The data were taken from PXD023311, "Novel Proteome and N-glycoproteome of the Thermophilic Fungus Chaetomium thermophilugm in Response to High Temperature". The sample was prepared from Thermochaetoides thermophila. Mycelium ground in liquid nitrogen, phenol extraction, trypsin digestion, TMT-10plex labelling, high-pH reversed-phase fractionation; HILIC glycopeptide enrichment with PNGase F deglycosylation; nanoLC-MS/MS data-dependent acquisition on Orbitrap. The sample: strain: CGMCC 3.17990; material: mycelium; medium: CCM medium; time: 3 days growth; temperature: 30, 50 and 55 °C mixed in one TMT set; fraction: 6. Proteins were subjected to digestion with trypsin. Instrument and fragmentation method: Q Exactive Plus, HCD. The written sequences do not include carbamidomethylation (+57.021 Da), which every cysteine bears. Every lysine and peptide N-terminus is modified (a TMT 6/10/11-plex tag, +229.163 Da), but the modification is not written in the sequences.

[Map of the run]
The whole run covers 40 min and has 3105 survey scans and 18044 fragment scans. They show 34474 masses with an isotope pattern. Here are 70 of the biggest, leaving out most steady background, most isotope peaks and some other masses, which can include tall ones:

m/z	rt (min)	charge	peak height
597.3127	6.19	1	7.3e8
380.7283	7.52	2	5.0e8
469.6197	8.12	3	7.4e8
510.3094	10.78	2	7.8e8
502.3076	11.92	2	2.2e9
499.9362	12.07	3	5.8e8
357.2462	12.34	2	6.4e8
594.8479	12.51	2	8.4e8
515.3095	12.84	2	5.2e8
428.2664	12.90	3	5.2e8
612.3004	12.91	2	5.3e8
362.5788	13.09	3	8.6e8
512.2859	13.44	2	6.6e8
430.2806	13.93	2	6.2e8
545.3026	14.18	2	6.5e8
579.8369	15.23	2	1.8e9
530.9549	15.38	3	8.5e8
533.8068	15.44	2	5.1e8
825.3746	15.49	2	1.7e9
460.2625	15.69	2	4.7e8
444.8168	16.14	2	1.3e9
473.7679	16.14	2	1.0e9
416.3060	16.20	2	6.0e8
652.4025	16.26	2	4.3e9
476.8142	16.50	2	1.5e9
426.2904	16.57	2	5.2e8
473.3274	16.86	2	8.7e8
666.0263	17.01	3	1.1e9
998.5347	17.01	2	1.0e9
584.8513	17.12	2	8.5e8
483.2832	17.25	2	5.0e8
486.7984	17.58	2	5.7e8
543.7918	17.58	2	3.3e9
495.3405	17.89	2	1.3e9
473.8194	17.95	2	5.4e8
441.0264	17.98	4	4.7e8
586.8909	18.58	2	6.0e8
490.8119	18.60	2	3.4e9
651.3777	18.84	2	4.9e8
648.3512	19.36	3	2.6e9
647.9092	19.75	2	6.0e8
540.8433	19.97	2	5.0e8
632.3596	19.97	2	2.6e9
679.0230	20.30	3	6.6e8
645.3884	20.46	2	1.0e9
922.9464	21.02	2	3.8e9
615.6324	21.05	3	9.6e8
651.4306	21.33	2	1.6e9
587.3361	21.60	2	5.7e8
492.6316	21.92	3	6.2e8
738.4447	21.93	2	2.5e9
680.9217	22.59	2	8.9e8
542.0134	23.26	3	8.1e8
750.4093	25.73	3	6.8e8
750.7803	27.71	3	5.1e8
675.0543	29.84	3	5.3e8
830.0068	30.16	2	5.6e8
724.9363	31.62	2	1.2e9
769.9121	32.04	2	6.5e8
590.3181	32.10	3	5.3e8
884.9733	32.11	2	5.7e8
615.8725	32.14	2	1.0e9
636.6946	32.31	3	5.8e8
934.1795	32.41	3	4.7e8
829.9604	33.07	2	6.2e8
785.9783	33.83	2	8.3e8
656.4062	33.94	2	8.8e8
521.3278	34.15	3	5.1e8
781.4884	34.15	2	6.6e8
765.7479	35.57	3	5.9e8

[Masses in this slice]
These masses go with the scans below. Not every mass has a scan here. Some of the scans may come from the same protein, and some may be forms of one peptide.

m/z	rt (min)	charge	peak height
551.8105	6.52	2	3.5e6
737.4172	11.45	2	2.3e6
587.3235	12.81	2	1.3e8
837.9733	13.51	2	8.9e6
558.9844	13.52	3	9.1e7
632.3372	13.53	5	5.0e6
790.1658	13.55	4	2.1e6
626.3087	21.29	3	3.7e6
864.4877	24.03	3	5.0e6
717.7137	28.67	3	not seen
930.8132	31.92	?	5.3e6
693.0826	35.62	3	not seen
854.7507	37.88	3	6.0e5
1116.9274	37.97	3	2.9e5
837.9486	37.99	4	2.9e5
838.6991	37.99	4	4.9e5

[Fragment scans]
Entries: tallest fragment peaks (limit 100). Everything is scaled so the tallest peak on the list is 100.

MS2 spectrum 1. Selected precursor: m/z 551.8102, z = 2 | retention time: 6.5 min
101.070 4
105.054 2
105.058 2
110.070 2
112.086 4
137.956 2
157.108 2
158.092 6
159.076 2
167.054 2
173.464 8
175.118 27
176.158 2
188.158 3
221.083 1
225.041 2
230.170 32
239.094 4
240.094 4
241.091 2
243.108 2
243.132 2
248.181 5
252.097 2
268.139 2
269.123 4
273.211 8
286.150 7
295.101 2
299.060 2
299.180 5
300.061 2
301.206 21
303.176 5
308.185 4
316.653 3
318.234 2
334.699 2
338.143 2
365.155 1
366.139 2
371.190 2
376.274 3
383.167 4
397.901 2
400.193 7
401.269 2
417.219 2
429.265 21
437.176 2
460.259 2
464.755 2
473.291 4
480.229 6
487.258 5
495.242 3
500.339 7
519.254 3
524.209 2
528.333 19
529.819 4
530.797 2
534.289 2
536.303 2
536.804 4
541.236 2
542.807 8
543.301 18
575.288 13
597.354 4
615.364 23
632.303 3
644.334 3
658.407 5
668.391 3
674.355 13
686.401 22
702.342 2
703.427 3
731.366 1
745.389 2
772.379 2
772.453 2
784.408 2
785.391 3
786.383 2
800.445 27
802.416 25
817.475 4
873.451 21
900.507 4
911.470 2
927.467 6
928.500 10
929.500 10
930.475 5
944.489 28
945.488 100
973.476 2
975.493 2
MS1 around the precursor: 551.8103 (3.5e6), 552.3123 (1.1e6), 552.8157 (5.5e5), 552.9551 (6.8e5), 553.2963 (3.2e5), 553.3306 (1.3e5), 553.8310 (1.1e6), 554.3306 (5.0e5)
Sequence: AQVSANQR
Confidence in the match: almost certain
Fragment annotation:
| m/z | ion |
|---|---|
| 175.12 | y1 |
| 303.18 | y2 |
| 417.22 | y3 |
| 575.29 | y5 |
| 674.36 | y6 |
| 802.42 | y7 |
| 301.21 | b1 |
| 429.27 | b2 |
| 528.33 | b3 |
| 615.36 | b4 |
| 686.40 | b5 |
| 800.45 | b6 |
| 928.50 | b7 |
| 157.11 | y1-H2O |
| 158.09 | y1-NH3 |
| 286.15 | y2-NH3 |
| 400.19 | y3-NH3 |
| 784.41 | y7-H2O |
| 785.39 | y7-NH3 |
| 597.35 | b4-H2O |
| 668.39 | b5-H2O |
| 911.47 | b7-NH3 |
| 273.21 | a1 |
| 401.27 | a2 |
| 500.34 | a3 |
| 658.41 | a5 |
| 772.45 | a6 |
| 900.51 | a7 |
| 542.81 | p-H2O^2 |
| 543.30 | p-NH3^2 |
| 159.08 | internal SA |
| 243.11 | internal NQ |
| 101.07 | Q immonium |
| 112.09 | R-NH3 immonium |
| 230.17 | intact tag |
| 929.50 | b7 iso1 |

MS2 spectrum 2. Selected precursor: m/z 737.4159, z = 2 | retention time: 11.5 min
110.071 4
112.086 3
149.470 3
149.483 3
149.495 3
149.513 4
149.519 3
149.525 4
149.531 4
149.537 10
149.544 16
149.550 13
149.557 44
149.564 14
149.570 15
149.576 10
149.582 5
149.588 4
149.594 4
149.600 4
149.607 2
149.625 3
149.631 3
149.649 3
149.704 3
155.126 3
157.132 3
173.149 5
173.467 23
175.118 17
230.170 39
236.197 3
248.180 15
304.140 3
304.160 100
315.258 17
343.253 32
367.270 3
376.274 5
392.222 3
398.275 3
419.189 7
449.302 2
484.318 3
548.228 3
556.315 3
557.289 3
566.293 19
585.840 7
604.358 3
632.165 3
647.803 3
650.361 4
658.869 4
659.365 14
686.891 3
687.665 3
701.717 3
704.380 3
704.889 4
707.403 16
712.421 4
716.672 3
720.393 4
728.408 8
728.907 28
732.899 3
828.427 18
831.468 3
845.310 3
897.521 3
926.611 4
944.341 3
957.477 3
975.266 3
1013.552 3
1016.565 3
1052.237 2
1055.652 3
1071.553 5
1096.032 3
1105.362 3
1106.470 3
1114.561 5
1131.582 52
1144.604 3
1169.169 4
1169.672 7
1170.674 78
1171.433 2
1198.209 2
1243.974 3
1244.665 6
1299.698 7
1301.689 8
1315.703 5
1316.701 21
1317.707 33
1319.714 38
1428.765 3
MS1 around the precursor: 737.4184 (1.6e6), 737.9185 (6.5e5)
Sequence: LPKEEDER
Confidence in the match: highly likely
Fragment annotation:
| m/z | ion |
|---|---|
| 175.12 | y1 |
| 304.16 | y2 |
| 419.19 | y3 |
| 548.23 | y4 |
| 1131.58 | y7 |
| 566.29 | y7^2 |
| 343.25 | b1 |
| 926.61 | b4 |
| 1055.65 | b5 |
| 1170.67 | b6 |
| 585.84 | b6^2 |
| 650.36 | b7^2 |
| 1114.56 | y7-NH3 |
| 557.29 | y7-H2O^2 |
| 315.26 | a1 |
| 728.41 | p-H2O^2 |
| 728.91 | p-NH3^2 |
| 828.43 | internal PKEED |
| 112.09 | R-NH3 immonium |
| 230.17 | intact tag |

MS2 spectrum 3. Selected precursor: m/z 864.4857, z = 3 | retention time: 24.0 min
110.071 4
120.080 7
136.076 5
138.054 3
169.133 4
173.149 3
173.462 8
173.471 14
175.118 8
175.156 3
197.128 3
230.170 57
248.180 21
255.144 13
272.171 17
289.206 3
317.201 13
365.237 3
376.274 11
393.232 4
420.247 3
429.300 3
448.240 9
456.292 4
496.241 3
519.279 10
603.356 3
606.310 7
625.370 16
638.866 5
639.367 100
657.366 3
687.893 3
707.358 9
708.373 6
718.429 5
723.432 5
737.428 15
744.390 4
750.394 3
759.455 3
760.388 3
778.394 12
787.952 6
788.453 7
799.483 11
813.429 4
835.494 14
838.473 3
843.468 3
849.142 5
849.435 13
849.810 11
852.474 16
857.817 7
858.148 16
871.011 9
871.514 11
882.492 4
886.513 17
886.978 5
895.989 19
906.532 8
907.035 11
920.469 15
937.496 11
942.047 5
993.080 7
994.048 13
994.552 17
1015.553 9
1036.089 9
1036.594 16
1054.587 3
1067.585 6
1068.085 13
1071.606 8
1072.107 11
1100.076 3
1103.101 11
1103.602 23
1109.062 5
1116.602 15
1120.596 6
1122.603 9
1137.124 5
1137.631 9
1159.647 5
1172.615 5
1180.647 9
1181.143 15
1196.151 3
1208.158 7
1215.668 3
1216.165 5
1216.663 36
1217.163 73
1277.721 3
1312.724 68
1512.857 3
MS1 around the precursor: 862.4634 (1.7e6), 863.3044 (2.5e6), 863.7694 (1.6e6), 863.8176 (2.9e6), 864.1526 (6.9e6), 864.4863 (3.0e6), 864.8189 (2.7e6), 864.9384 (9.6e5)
Sequence: SMASTAAAKPVTESPVFAIPR as its M+2 isotope
Confidence in the match: almost certain
Fragment annotation:
| m/z | ion |
|---|---|
| 175.12 | y1 |
| 272.17 | y2 |
| 456.29 | y4 |
| 603.36 | y5 |
| 799.48 | y7 |
| 886.51 | y8 |
| 1015.55 | y9 |
| 1116.60 | y10 |
| 1215.67 | y11 |
| 1312.72 | y12 |
| 835.49 | y13^2 |
| 871.01 | y14^2 |
| 906.53 | y15^2 |
| 942.05 | y16^2 |
| 1036.09 | y18^2 |
| 1071.61 | y19^2 |
| 1137.12 | y20^2 |
| 317.20 | b1 |
| 448.24 | b2 |
| 519.28 | b3 |
| 606.31 | b4 |
| 707.36 | b5 |
| 778.39 | b6 |
| 849.44 | b7 |
| 920.47 | b8 |
| 1277.72 | b9 |
| 639.37 | b9^2 |
| 687.89 | b10^2 |
| 737.43 | b11^2 |
| 787.95 | b12^2 |
| 852.47 | b13^2 |
| 895.99 | b14^2 |
| 994.05 | b16^2 |
| 1067.59 | b17^2 |
| 1103.10 | b18^2 |
| 1159.65 | b19^2 |
| 1208.16 | b20^2 |
| 255.14 | y2-NH3 |
| 760.39 | b6-H2O |
| 843.47 | b13-H2O^2 |
| 886.98 | b14-H2O^2 |
| 289.21 | a1 |
| 420.25 | a2 |
| 857.82 | p-H2O^3 |
| 858.15 | p-NH3^3 |
| 169.13 | internal PV-CO |
| 197.13 | internal PV |
| 429.30 | internal AK |
| 625.37 | internal PVFAIP |
| 120.08 | F immonium |
| 230.17 | intact tag |
| 788.45 | b12^2 iso1 |
| 871.51 | y14^2 iso1 |
| 907.04 | y15^2 iso1 |
| 994.55 | b16^2 iso1 |
| 1036.59 | y18^2 iso1 |
| 1068.09 | b17^2 iso1 |
| 1072.11 | y19^2 iso1 |
| 1103.60 | b18^2 iso1 |
| 1137.63 | y20^2 iso1 |
| 1216.66 | y11 iso1 |

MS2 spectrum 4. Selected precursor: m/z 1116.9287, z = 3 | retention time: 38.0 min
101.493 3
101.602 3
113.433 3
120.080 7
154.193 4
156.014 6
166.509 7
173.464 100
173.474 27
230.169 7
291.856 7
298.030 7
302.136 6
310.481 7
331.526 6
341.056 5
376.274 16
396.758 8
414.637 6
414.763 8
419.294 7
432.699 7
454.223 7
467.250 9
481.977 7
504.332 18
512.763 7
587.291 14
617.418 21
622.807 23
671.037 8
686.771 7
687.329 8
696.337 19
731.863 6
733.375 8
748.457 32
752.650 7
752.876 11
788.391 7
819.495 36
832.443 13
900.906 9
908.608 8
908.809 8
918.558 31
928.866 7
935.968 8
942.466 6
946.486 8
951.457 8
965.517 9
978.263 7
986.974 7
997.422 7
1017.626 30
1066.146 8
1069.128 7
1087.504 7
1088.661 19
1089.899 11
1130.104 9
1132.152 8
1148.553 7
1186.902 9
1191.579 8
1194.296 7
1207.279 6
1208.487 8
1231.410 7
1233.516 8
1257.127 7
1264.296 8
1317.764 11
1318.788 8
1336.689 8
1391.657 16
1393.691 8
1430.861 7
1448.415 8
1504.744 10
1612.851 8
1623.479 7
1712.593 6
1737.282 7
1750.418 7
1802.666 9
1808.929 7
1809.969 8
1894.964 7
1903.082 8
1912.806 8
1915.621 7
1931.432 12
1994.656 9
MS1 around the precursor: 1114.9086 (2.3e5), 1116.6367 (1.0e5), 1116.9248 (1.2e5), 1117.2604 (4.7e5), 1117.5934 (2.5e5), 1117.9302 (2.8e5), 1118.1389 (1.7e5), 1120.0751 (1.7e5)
Sequence: INEM(ox)VNSGTAEIADVEITQAVVAMLQK
Confidence in the match: almost certain
Fragment annotation:
| m/z | ion |
|---|---|
| 376.27 | y1 |
| 504.33 | y2 |
| 617.42 | y3 |
| 748.46 | y4 |
| 819.50 | y5 |
| 918.56 | y6 |
| 1017.63 | y7 |
| 1088.66 | y8 |
| 1317.76 | y10 |
| 1430.86 | y11 |
| 1130.10 | y19^2 |
| 733.38 | b4 |
| 832.44 | b5 |
| 946.49 | b6 |
| 1191.58 | b9 |
| 1391.66 | b11 |
| 1504.74 | b12 |
| 230.17 | intact tag |

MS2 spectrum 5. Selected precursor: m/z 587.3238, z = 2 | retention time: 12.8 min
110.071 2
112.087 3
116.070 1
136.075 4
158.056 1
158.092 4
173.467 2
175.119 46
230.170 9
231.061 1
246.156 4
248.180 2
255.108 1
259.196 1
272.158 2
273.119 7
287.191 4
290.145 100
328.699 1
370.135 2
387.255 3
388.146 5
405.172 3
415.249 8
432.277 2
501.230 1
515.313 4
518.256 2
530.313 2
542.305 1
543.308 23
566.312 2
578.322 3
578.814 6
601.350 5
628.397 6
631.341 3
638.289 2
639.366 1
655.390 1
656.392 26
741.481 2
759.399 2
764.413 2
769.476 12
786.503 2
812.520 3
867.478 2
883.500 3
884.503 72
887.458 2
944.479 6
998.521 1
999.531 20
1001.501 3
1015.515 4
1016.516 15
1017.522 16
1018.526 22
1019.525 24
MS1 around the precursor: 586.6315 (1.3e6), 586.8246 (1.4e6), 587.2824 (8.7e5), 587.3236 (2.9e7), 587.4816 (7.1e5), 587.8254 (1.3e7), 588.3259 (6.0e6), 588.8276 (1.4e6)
Sequence: GQQLIDDR
Confidence in the match: almost certain
Fragment annotation:
| m/z | ion |
|---|---|
| 175.12 | y1 |
| 290.15 | y2 |
| 405.17 | y3 |
| 518.26 | y4 |
| 631.34 | y5 |
| 759.40 | y6 |
| 887.46 | y7 |
| 287.19 | b1 |
| 415.25 | b2 |
| 543.31 | b3 |
| 656.39 | b4 |
| 769.48 | b5 |
| 884.50 | b6 |
| 999.53 | b7 |
| 158.09 | y1-NH3 |
| 273.12 | y2-NH3 |
| 388.15 | y3-NH3 |
| 501.23 | y4-NH3 |
| 639.37 | b4-NH3 |
| 867.48 | b6-NH3 |
| 259.20 | a1 |
| 387.26 | a2 |
| 515.31 | a3 |
| 628.40 | a4 |
| 741.48 | a5 |
| 578.32 | p-H2O^2 |
| 578.81 | p-NH3^2 |
| 231.06 | internal DD |
| 112.09 | R-NH3 immonium |
| 230.17 | intact tag |

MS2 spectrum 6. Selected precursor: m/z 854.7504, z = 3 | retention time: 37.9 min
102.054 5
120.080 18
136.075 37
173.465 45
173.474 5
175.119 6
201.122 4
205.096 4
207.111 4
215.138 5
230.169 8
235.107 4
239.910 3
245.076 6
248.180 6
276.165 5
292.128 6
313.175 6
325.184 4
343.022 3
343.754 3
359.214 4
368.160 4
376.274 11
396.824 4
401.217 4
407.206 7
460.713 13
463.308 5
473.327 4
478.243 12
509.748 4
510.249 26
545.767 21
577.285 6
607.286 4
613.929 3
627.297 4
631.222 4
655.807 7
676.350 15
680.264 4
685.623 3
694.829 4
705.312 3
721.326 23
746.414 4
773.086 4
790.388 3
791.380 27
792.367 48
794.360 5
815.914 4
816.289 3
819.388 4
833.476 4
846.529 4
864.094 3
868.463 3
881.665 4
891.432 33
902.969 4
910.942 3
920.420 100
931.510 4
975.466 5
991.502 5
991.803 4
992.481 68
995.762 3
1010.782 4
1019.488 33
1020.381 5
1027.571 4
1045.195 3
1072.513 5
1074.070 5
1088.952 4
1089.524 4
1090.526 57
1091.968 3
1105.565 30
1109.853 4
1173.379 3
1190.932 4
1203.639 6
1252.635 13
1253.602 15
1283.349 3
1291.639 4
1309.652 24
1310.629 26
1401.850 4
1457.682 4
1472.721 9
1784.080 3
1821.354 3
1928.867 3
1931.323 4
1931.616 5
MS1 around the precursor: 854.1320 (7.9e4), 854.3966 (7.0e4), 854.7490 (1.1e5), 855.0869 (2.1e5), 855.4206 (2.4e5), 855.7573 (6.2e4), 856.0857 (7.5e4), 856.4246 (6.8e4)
Sequence: EMSVDEVAYGFLTVANEAMTR
Confidence in the match: almost certain
Fragment annotation:
| m/z | ion |
|---|---|
| 175.12 | y1 |
| 276.17 | y2 |
| 407.21 | y3 |
| 478.24 | y4 |
| 607.29 | y5 |
| 721.33 | y6 |
| 792.37 | y7 |
| 891.43 | y8 |
| 992.48 | y9 |
| 1105.57 | y10 |
| 1252.64 | y11 |
| 1309.65 | y12 |
| 1472.72 | y13 |
| 359.21 | b1 |
| 577.29 | b3 |
| 676.35 | b4 |
| 791.38 | b5 |
| 920.42 | b6 |
| 1019.49 | b7 |
| 1090.53 | b8 |
| 1253.60 | b9 |
| 1457.68 | b11 |
| 975.47 | y9-NH3 |
| 1291.64 | y12-H2O |
| 1072.51 | b8-H2O |
| 201.12 | internal TV |
| 205.10 | internal GF |
| 207.11 | internal AY-CO |
| 215.14 | internal LT |
| 235.11 | internal AY |
| 245.08 | internal DE |
| 292.13 | internal AYG |
| 368.16 | internal YGF |
| 102.05 | E immonium |
| 120.08 | F immonium |
| 136.08 | Y immonium |
| 230.17 | intact tag |

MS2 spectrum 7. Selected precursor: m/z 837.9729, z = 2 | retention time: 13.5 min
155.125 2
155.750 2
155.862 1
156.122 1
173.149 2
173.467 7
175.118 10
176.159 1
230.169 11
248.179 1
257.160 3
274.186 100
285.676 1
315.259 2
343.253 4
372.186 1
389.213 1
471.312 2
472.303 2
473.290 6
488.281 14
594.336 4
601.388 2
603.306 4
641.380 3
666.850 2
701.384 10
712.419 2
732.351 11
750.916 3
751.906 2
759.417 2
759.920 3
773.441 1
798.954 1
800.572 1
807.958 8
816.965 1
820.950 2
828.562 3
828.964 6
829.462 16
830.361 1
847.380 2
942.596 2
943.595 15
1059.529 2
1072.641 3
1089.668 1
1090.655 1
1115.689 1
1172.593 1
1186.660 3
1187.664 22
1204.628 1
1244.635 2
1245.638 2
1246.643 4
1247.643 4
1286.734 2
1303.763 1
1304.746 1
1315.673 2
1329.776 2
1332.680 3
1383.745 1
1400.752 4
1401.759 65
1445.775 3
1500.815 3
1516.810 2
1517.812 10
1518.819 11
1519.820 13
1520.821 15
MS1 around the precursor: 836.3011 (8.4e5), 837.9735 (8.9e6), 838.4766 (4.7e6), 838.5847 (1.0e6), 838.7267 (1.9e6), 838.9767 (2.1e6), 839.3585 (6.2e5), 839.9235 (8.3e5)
Sequence: LQKDEDVDVR
Confidence in the match: almost certain
Fragment annotation:
| m/z | ion |
|---|---|
| 175.12 | y1 |
| 274.19 | y2 |
| 389.21 | y3 |
| 488.28 | y4 |
| 603.31 | y5 |
| 732.35 | y6 |
| 847.38 | y7 |
| 1204.63 | y8 |
| 666.85 | y9^2 |
| 343.25 | b1 |
| 471.31 | b2 |
| 828.56 | b3 |
| 943.60 | b4 |
| 1072.64 | b5 |
| 1187.66 | b6 |
| 594.34 | b6^2 |
| 1286.73 | b7 |
| 1401.76 | b8 |
| 701.38 | b8^2 |
| 1500.82 | b9 |
| 750.92 | b9^2 |
| 257.16 | y2-NH3 |
| 372.19 | y3-NH3 |
| 1315.67 | y9-NH3 |
| 1383.75 | b8-H2O |
| 315.26 | a1 |
| 800.57 | a3 |
| 828.96 | p-H2O^2 |
| 829.46 | p-NH3^2 |
| 473.29 | internal KD |
| 230.17 | intact tag |

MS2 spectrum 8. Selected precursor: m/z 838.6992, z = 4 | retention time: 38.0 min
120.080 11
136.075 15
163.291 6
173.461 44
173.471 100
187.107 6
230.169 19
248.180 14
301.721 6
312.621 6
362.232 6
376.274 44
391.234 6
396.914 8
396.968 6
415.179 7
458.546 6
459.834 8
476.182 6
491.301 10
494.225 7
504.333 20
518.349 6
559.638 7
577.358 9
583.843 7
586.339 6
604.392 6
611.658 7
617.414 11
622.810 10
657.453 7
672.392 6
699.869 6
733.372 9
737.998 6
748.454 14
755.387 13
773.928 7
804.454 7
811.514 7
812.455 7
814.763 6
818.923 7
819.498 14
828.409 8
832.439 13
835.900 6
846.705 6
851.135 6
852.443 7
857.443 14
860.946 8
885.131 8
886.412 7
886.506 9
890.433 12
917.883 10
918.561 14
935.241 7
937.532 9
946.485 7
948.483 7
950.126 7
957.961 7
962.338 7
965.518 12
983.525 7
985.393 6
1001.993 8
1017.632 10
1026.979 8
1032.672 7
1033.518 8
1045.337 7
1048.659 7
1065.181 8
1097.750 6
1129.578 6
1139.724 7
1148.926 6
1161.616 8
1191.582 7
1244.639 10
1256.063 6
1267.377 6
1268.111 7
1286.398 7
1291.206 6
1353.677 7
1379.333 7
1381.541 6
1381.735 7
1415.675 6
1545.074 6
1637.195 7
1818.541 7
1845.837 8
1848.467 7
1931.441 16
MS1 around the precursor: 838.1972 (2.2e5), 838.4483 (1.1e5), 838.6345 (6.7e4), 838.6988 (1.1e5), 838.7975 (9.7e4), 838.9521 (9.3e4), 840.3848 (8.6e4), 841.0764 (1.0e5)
Sequence: INEM(ox)VNSGTAEIADVEITQAVVAMLQK as its M+3 isotope
Confidence in the match: highly likely
Fragment annotation:
| m/z | ion |
|---|---|
| 376.27 | y1 |
| 504.33 | y2 |
| 617.41 | y3 |
| 748.45 | y4 |
| 819.50 | y5 |
| 918.56 | y6 |
| 1017.63 | y7 |
| 586.34 | b3 |
| 733.37 | b4 |
| 832.44 | b5 |
| 946.49 | b6 |
| 1033.52 | b7 |
| 1191.58 | b9 |
| 230.17 | intact tag |

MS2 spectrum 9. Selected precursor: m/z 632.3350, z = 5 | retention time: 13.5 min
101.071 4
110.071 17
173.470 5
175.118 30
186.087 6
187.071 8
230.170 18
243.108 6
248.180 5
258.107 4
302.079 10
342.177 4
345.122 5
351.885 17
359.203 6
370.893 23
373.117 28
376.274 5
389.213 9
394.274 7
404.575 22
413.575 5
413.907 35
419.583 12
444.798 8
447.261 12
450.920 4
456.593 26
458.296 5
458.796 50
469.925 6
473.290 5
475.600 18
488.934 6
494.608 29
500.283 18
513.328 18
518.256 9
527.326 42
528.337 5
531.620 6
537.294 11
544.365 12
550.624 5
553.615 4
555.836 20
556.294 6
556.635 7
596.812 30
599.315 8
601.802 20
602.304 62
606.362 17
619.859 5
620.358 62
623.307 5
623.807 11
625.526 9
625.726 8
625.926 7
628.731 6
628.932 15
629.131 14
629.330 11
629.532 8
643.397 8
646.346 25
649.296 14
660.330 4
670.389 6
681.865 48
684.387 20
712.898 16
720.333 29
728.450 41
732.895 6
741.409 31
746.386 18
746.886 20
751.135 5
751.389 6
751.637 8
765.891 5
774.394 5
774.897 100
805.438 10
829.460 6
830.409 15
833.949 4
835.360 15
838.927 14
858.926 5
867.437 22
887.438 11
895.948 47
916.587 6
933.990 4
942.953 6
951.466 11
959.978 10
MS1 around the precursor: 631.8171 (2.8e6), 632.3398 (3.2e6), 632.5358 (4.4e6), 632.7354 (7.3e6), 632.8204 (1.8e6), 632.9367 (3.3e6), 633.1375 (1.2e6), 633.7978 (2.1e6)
Sequence: TKVEHGEQGGQGEAVKDAMEVDR
Confidence in the match: almost certain
Fragment annotation:
| m/z | ion |
|---|---|
| 175.12 | y1 |
| 389.21 | y3 |
| 518.26 | y4 |
| 649.30 | y5 |
| 720.33 | y6 |
| 835.36 | y7 |
| 596.81 | y8^2 |
| 646.35 | y9^2 |
| 681.87 | y10^2 |
| 746.39 | y11^2 |
| 774.90 | y12^2 |
| 838.93 | y13^2 |
| 867.44 | y14^2 |
| 895.95 | y15^2 |
| 959.98 | y16^2 |
| 394.27 | b3^2 |
| 916.59 | b4 |
| 458.80 | b4^2 |
| 527.33 | b5^2 |
| 351.89 | b5^3 |
| 555.84 | b6^2 |
| 370.89 | b6^3 |
| 620.36 | b7^2 |
| 413.91 | b7^3 |
| 684.39 | b8^2 |
| 456.59 | b8^3 |
| 712.90 | b9^2 |
| 475.60 | b9^3 |
| 741.41 | b10^2 |
| 494.61 | b10^3 |
| 805.44 | b11^2 |
| 537.29 | b11^3 |
| 833.95 | b12^2 |
| 599.32 | b13^3 |
| 933.99 | b14^2 |
| 765.89 | y12-H2O^2 |
| 830.41 | y13-NH3^2 |
| 858.93 | y14-NH3^2 |
| 887.44 | y15-NH3^2 |
| 951.47 | y16-NH3^2 |
| 732.90 | b10-NH3^2 |
| 628.73 | p-H2O^5 |
| 628.93 | p-NH3^5 |
| 186.09 | internal QG |
| 187.07 | internal GE |
| 243.11 | internal QGG |
| 258.11 | internal EQ |
| 473.29 | internal KD |
| 643.40 | internal AVKD |
| 101.07 | Q immonium |
| 110.07 | H immonium |
| 230.17 | intact tag |
| 629.13 | p-NH3^5 iso1 |
| 629.33 | p-NH3^5 iso2 |
| 629.53 | p-NH3^5 iso3 |
| 746.89 | y11^2 iso1 |

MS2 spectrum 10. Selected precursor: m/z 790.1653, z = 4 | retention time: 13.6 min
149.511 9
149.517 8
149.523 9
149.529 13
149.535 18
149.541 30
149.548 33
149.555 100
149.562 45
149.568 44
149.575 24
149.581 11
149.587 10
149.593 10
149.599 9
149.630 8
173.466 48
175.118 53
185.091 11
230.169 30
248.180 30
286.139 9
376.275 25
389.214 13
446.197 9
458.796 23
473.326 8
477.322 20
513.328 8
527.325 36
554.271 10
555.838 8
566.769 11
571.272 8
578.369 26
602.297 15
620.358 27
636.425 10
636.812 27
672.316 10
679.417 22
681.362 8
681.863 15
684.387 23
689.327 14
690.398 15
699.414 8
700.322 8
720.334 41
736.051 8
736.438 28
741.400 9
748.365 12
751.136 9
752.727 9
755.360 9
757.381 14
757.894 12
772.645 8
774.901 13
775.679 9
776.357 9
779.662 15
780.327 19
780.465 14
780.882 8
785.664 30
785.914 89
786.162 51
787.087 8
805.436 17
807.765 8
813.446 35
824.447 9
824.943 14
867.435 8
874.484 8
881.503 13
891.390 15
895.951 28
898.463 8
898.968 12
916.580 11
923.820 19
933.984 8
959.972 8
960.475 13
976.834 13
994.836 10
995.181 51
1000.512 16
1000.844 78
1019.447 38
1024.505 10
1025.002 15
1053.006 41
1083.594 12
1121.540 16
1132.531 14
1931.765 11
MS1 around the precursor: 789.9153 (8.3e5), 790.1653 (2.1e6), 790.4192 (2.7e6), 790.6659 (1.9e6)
Same neutral mass as scan 9, at another charge and at about the same time. Shared peaks include scan 9's y1, y3, y6, y10^2, y12^2, y14^2, y15^2 and y16^2.
Sequence: TKVEHGEQGGQGEAVKDAMEVDR
Confidence in the match: almost certain
Fragment annotation:
| m/z | ion |
|---|---|
| 175.12 | y1 |
| 389.21 | y3 |
| 720.33 | y6 |
| 681.86 | y10^2 |
| 774.90 | y12^2 |
| 867.44 | y14^2 |
| 895.95 | y15^2 |
| 959.97 | y16^2 |
| 1024.51 | y17^2 |
| 1053.01 | y18^2 |
| 1121.54 | y19^2 |
| 916.58 | b4 |
| 458.80 | b4^2 |
| 527.33 | b5^2 |
| 555.84 | b6^2 |
| 620.36 | b7^2 |
| 684.39 | b8^2 |
| 741.40 | b10^2 |
| 805.44 | b11^2 |
| 898.46 | b13^2 |
| 933.98 | b14^2 |
| 813.45 | b17^3 |
| 923.82 | b20^3 |
| 995.18 | b22^3 |
| 824.94 | b12-H2O^2 |
| 785.66 | p-H2O^4 |
| 785.91 | p-NH3^4 |
| 230.17 | intact tag |
| 786.16 | p-NH3^4 iso1 |
| 898.97 | b13^2 iso1 |
| 960.48 | y16^2 iso1 |
| 1025.00 | y17^2 iso1 |

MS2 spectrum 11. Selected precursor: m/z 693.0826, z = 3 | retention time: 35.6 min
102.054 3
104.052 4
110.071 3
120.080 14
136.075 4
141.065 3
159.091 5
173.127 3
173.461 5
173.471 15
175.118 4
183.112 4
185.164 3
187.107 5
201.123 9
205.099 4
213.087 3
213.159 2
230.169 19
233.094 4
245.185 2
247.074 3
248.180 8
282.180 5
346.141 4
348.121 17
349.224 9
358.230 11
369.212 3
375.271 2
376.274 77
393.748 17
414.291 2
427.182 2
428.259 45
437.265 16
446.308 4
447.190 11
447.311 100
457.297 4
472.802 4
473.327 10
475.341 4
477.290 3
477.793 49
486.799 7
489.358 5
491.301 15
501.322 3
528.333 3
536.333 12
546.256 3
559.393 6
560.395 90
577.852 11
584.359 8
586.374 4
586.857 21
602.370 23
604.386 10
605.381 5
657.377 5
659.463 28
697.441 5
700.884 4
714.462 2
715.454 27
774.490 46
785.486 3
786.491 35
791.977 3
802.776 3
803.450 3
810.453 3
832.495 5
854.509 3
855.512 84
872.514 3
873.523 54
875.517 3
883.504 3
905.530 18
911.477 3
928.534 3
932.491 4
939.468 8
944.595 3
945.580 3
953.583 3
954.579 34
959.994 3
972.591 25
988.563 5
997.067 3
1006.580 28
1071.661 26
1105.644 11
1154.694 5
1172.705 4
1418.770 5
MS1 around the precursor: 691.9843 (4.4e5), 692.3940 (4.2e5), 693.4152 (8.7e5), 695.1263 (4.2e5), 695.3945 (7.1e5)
Sequence: AISTLASVVTMDVIAK
Confidence in the match: almost certain
Fragment annotation:
| m/z | ion |
|---|---|
| 376.27 | y1 |
| 447.31 | y2 |
| 560.40 | y3 |
| 659.46 | y4 |
| 774.49 | y5 |
| 905.53 | y6 |
| 1006.58 | y7 |
| 1105.64 | y8 |
| 414.29 | b2 |
| 501.32 | b3 |
| 602.37 | b4 |
| 715.45 | b5 |
| 786.49 | b6 |
| 873.52 | b7 |
| 972.59 | b8 |
| 1071.66 | b9 |
| 1172.71 | b10 |
| 1418.77 | b12 |
| 988.56 | y7-H2O |
| 584.36 | b4-H2O |
| 697.44 | b5-H2O |
| 855.51 | b7-H2O |
| 954.58 | b8-H2O |
| 1154.69 | b10-H2O |
| 473.33 | a3 |
| 944.60 | a8 |
| 173.13 | internal IS-CO |
| 183.11 | internal IS-H2O |
| 185.16 | internal VI-CO |
| 187.11 | internal SV |
| 201.12 | internal IS |
| 205.10 | internal TM-CO |
| 213.16 | internal VI |
| 233.09 | internal TM |
| 247.07 | internal MD |
| 346.14 | internal MDV |
| 348.12 | internal TMD |
| 447.19 | internal VTMD |
| 104.05 | M immonium |
| 230.17 | intact tag |

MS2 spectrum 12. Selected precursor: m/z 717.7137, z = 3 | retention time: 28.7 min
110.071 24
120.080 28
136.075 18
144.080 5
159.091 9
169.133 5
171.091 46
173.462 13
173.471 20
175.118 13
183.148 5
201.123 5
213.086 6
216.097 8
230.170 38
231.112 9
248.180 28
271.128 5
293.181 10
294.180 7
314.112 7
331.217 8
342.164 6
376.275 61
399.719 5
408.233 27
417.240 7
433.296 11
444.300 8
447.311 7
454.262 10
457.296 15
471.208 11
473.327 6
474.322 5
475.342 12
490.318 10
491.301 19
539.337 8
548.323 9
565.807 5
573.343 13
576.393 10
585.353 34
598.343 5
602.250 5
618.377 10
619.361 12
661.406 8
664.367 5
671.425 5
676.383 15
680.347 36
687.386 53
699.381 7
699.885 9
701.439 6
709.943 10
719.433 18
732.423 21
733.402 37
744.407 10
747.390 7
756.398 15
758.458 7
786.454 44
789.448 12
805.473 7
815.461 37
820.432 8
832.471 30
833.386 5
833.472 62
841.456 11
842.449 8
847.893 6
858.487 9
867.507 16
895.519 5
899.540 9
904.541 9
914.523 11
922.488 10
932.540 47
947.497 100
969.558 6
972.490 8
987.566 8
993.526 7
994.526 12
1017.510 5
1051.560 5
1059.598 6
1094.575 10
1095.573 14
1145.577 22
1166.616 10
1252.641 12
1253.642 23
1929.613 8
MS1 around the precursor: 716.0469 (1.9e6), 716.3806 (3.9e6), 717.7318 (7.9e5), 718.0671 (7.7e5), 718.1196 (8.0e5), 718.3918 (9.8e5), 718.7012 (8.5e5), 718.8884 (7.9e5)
Sequence: not identified

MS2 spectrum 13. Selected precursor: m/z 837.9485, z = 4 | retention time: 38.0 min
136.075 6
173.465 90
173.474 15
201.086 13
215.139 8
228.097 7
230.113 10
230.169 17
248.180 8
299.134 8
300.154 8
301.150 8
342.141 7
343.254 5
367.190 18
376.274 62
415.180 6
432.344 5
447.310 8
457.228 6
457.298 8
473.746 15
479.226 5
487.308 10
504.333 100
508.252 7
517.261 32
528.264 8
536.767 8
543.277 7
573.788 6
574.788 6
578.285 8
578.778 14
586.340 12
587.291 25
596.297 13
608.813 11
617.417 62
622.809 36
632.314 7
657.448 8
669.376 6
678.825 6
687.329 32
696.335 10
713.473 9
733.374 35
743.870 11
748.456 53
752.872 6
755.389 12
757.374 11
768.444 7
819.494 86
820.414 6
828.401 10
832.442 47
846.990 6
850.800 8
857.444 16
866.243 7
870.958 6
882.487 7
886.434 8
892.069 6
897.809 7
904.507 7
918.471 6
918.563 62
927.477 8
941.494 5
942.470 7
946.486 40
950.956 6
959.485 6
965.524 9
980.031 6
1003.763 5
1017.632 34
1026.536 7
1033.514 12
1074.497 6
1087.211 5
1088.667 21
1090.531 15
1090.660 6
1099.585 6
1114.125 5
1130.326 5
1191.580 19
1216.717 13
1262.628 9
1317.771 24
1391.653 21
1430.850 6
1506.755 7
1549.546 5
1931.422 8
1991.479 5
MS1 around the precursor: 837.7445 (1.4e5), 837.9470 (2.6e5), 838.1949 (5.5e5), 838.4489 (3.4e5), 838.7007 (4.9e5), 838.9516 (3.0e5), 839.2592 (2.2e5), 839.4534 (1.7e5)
Same neutral mass as scan 4, at another charge and at about the same time. Recurring here: that scan's y3, y4, y5, y6, y7, y8, y10 and y11.
Sequence: INEM(ox)VNSGTAEIADVEITQAVVAMLQK
Confidence in the match: almost certain
Fragment annotation:
| m/z | ion |
|---|---|
| 376.27 | y1 |
| 504.33 | y2 |
| 617.42 | y3 |
| 748.46 | y4 |
| 819.49 | y5 |
| 918.56 | y6 |
| 1017.63 | y7 |
| 1088.67 | y8 |
| 1216.72 | y9 |
| 1317.77 | y10 |
| 1430.85 | y11 |
| 343.25 | b1 |
| 457.30 | b2 |
| 586.34 | b3 |
| 733.37 | b4 |
| 832.44 | b5 |
| 946.49 | b6 |
| 1033.51 | b7 |
| 1090.53 | b8 |
| 1191.58 | b9 |
| 1262.63 | b10 |
| 1391.65 | b11 |
| 487.31 | y2-NH3 |
| 669.38 | b4-CH4SO |
| 768.44 | b5-CH4SO |
| 882.49 | b6-CH4SO |
| 1026.54 | b8-CH4SO |
| 201.09 | internal AE |
| 215.14 | internal IT |
| 230.11 | internal TQ |
| 300.15 | internal IAD |
| 301.15 | internal VNS |
| 415.18 | internal ADVE |
| 457.23 | internal DVEI |
| 230.17 | intact tag |

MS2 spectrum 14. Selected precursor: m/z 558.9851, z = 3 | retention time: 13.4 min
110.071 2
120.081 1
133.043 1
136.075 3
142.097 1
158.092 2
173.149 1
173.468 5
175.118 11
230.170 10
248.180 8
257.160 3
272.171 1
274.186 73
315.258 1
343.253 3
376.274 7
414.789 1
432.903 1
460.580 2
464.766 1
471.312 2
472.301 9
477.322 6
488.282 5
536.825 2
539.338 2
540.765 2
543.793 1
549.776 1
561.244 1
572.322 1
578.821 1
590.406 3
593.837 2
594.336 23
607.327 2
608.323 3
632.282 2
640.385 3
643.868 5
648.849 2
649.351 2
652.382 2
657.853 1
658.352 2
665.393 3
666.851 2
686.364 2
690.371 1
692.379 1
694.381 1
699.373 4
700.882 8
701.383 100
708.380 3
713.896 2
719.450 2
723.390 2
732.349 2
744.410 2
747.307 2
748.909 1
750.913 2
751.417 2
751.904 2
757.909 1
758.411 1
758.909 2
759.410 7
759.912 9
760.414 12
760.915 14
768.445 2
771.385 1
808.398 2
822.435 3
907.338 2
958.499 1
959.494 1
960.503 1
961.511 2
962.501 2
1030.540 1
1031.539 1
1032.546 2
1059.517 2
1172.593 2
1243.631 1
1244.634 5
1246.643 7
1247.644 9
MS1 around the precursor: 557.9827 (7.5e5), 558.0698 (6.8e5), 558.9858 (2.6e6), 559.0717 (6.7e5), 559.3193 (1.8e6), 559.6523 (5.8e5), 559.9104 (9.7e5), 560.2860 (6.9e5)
Same neutral mass as scan 7, at another charge and at about the same time. Recurring here: that scan's b6^2, b8^2, b9^2, y1, y2, y4, y6 and y9^2.
Sequence: LQKDEDVDVR
Confidence in the match: almost certain
Fragment annotation:
| m/z | ion |
|---|---|
| 175.12 | y1 |
| 274.19 | y2 |
| 488.28 | y4 |
| 732.35 | y6 |
| 666.85 | y9^2 |
| 343.25 | b1 |
| 471.31 | b2 |
| 414.79 | b3^2 |
| 472.30 | b4^2 |
| 536.83 | b5^2 |
| 594.34 | b6^2 |
| 643.87 | b7^2 |
| 701.38 | b8^2 |
| 750.91 | b9^2 |
| 158.09 | y1-NH3 |
| 257.16 | y2-NH3 |
| 692.38 | b8-H2O^2 |
| 315.26 | a1 |
| 230.17 | intact tag |
| 751.42 | b9^2 iso1 |

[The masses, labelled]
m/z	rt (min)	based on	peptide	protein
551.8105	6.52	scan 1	AQVSANQR	Putative oxysterol binding protein (G0SDA8)
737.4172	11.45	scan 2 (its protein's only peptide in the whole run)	LPKEEDER	NADH-ubiquinone oxidoreductase-like protein (G0S8H4) (rests on one peptide)
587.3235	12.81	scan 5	GQQLIDDR	Phosphatase PP2A regulatory subunit A/Splicing factor 3B subunit 1-like HEAT repeat domain-containing protein (G0S6I9)
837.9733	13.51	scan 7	LQKDEDVDVR	Phosphatase PP2A regulatory subunit A/Splicing factor 3B subunit 1-like HEAT repeat domain-containing protein (G0S6I9)
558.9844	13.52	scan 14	LQKDEDVDVR	Phosphatase PP2A regulatory subunit A/Splicing factor 3B subunit 1-like HEAT repeat domain-containing protein (G0S6I9)
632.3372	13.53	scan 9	TKVEHGEQGGQGEAVKDAMEVDR	Uncharacterized protein (G0RYX1)
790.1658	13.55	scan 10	TKVEHGEQGGQGEAVKDAMEVDR	Uncharacterized protein (G0RYX1)
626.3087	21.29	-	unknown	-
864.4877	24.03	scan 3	SMASTAAAKPVTESPVFAIPR as its M+2 isotope	Uncharacterized protein (G0RYX1)
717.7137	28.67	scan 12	unknown	-
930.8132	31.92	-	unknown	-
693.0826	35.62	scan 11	AISTLASVVTMDVIAK	Phosphatase PP2A regulatory subunit A/Splicing factor 3B subunit 1-like HEAT repeat domain-containing protein (G0S6I9)
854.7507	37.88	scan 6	EMSVDEVAYGFLTVANEAMTR	Putative oxysterol binding protein (G0SDA8)
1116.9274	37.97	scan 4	INEM(ox)VNSGTAEIADVEITQAVVAMLQK	Uncharacterized protein (G0RYX1)
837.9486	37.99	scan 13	INEM(ox)VNSGTAEIADVEITQAVVAMLQK	Uncharacterized protein (G0RYX1)
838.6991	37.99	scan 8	INEM(ox)VNSGTAEIADVEITQAVVAMLQK as its M+3 isotope	Uncharacterized protein (G0RYX1)

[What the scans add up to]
- Scans 1 and 6: 2 peptides of Putative oxysterol binding protein (CTHT_0051110, G0SDA8, Chaetomium thermophilum). These scans cover residues 1507-1527 and 1994-2001 of its 2394 residues.
- Scans 3, 4, 8, 9, 10 and 13: 3 peptides of Uncharacterized protein (CTHT_0000880, G0RYX1, Chaetomium thermophilum). These scans cover residues 222-244, 414-434 and 644-670 of its 887 residues.
- Scans 5, 7, 11 and 14: 3 peptides of Phosphatase PP2A regulatory subunit A/Splicing factor 3B subunit 1-like HEAT repeat domain-containing protein (CTHT_0026380, G0S6I9, Chaetomium thermophilum). These scans cover residues 491-506, 563-570 and 578-587 of its 612 residues.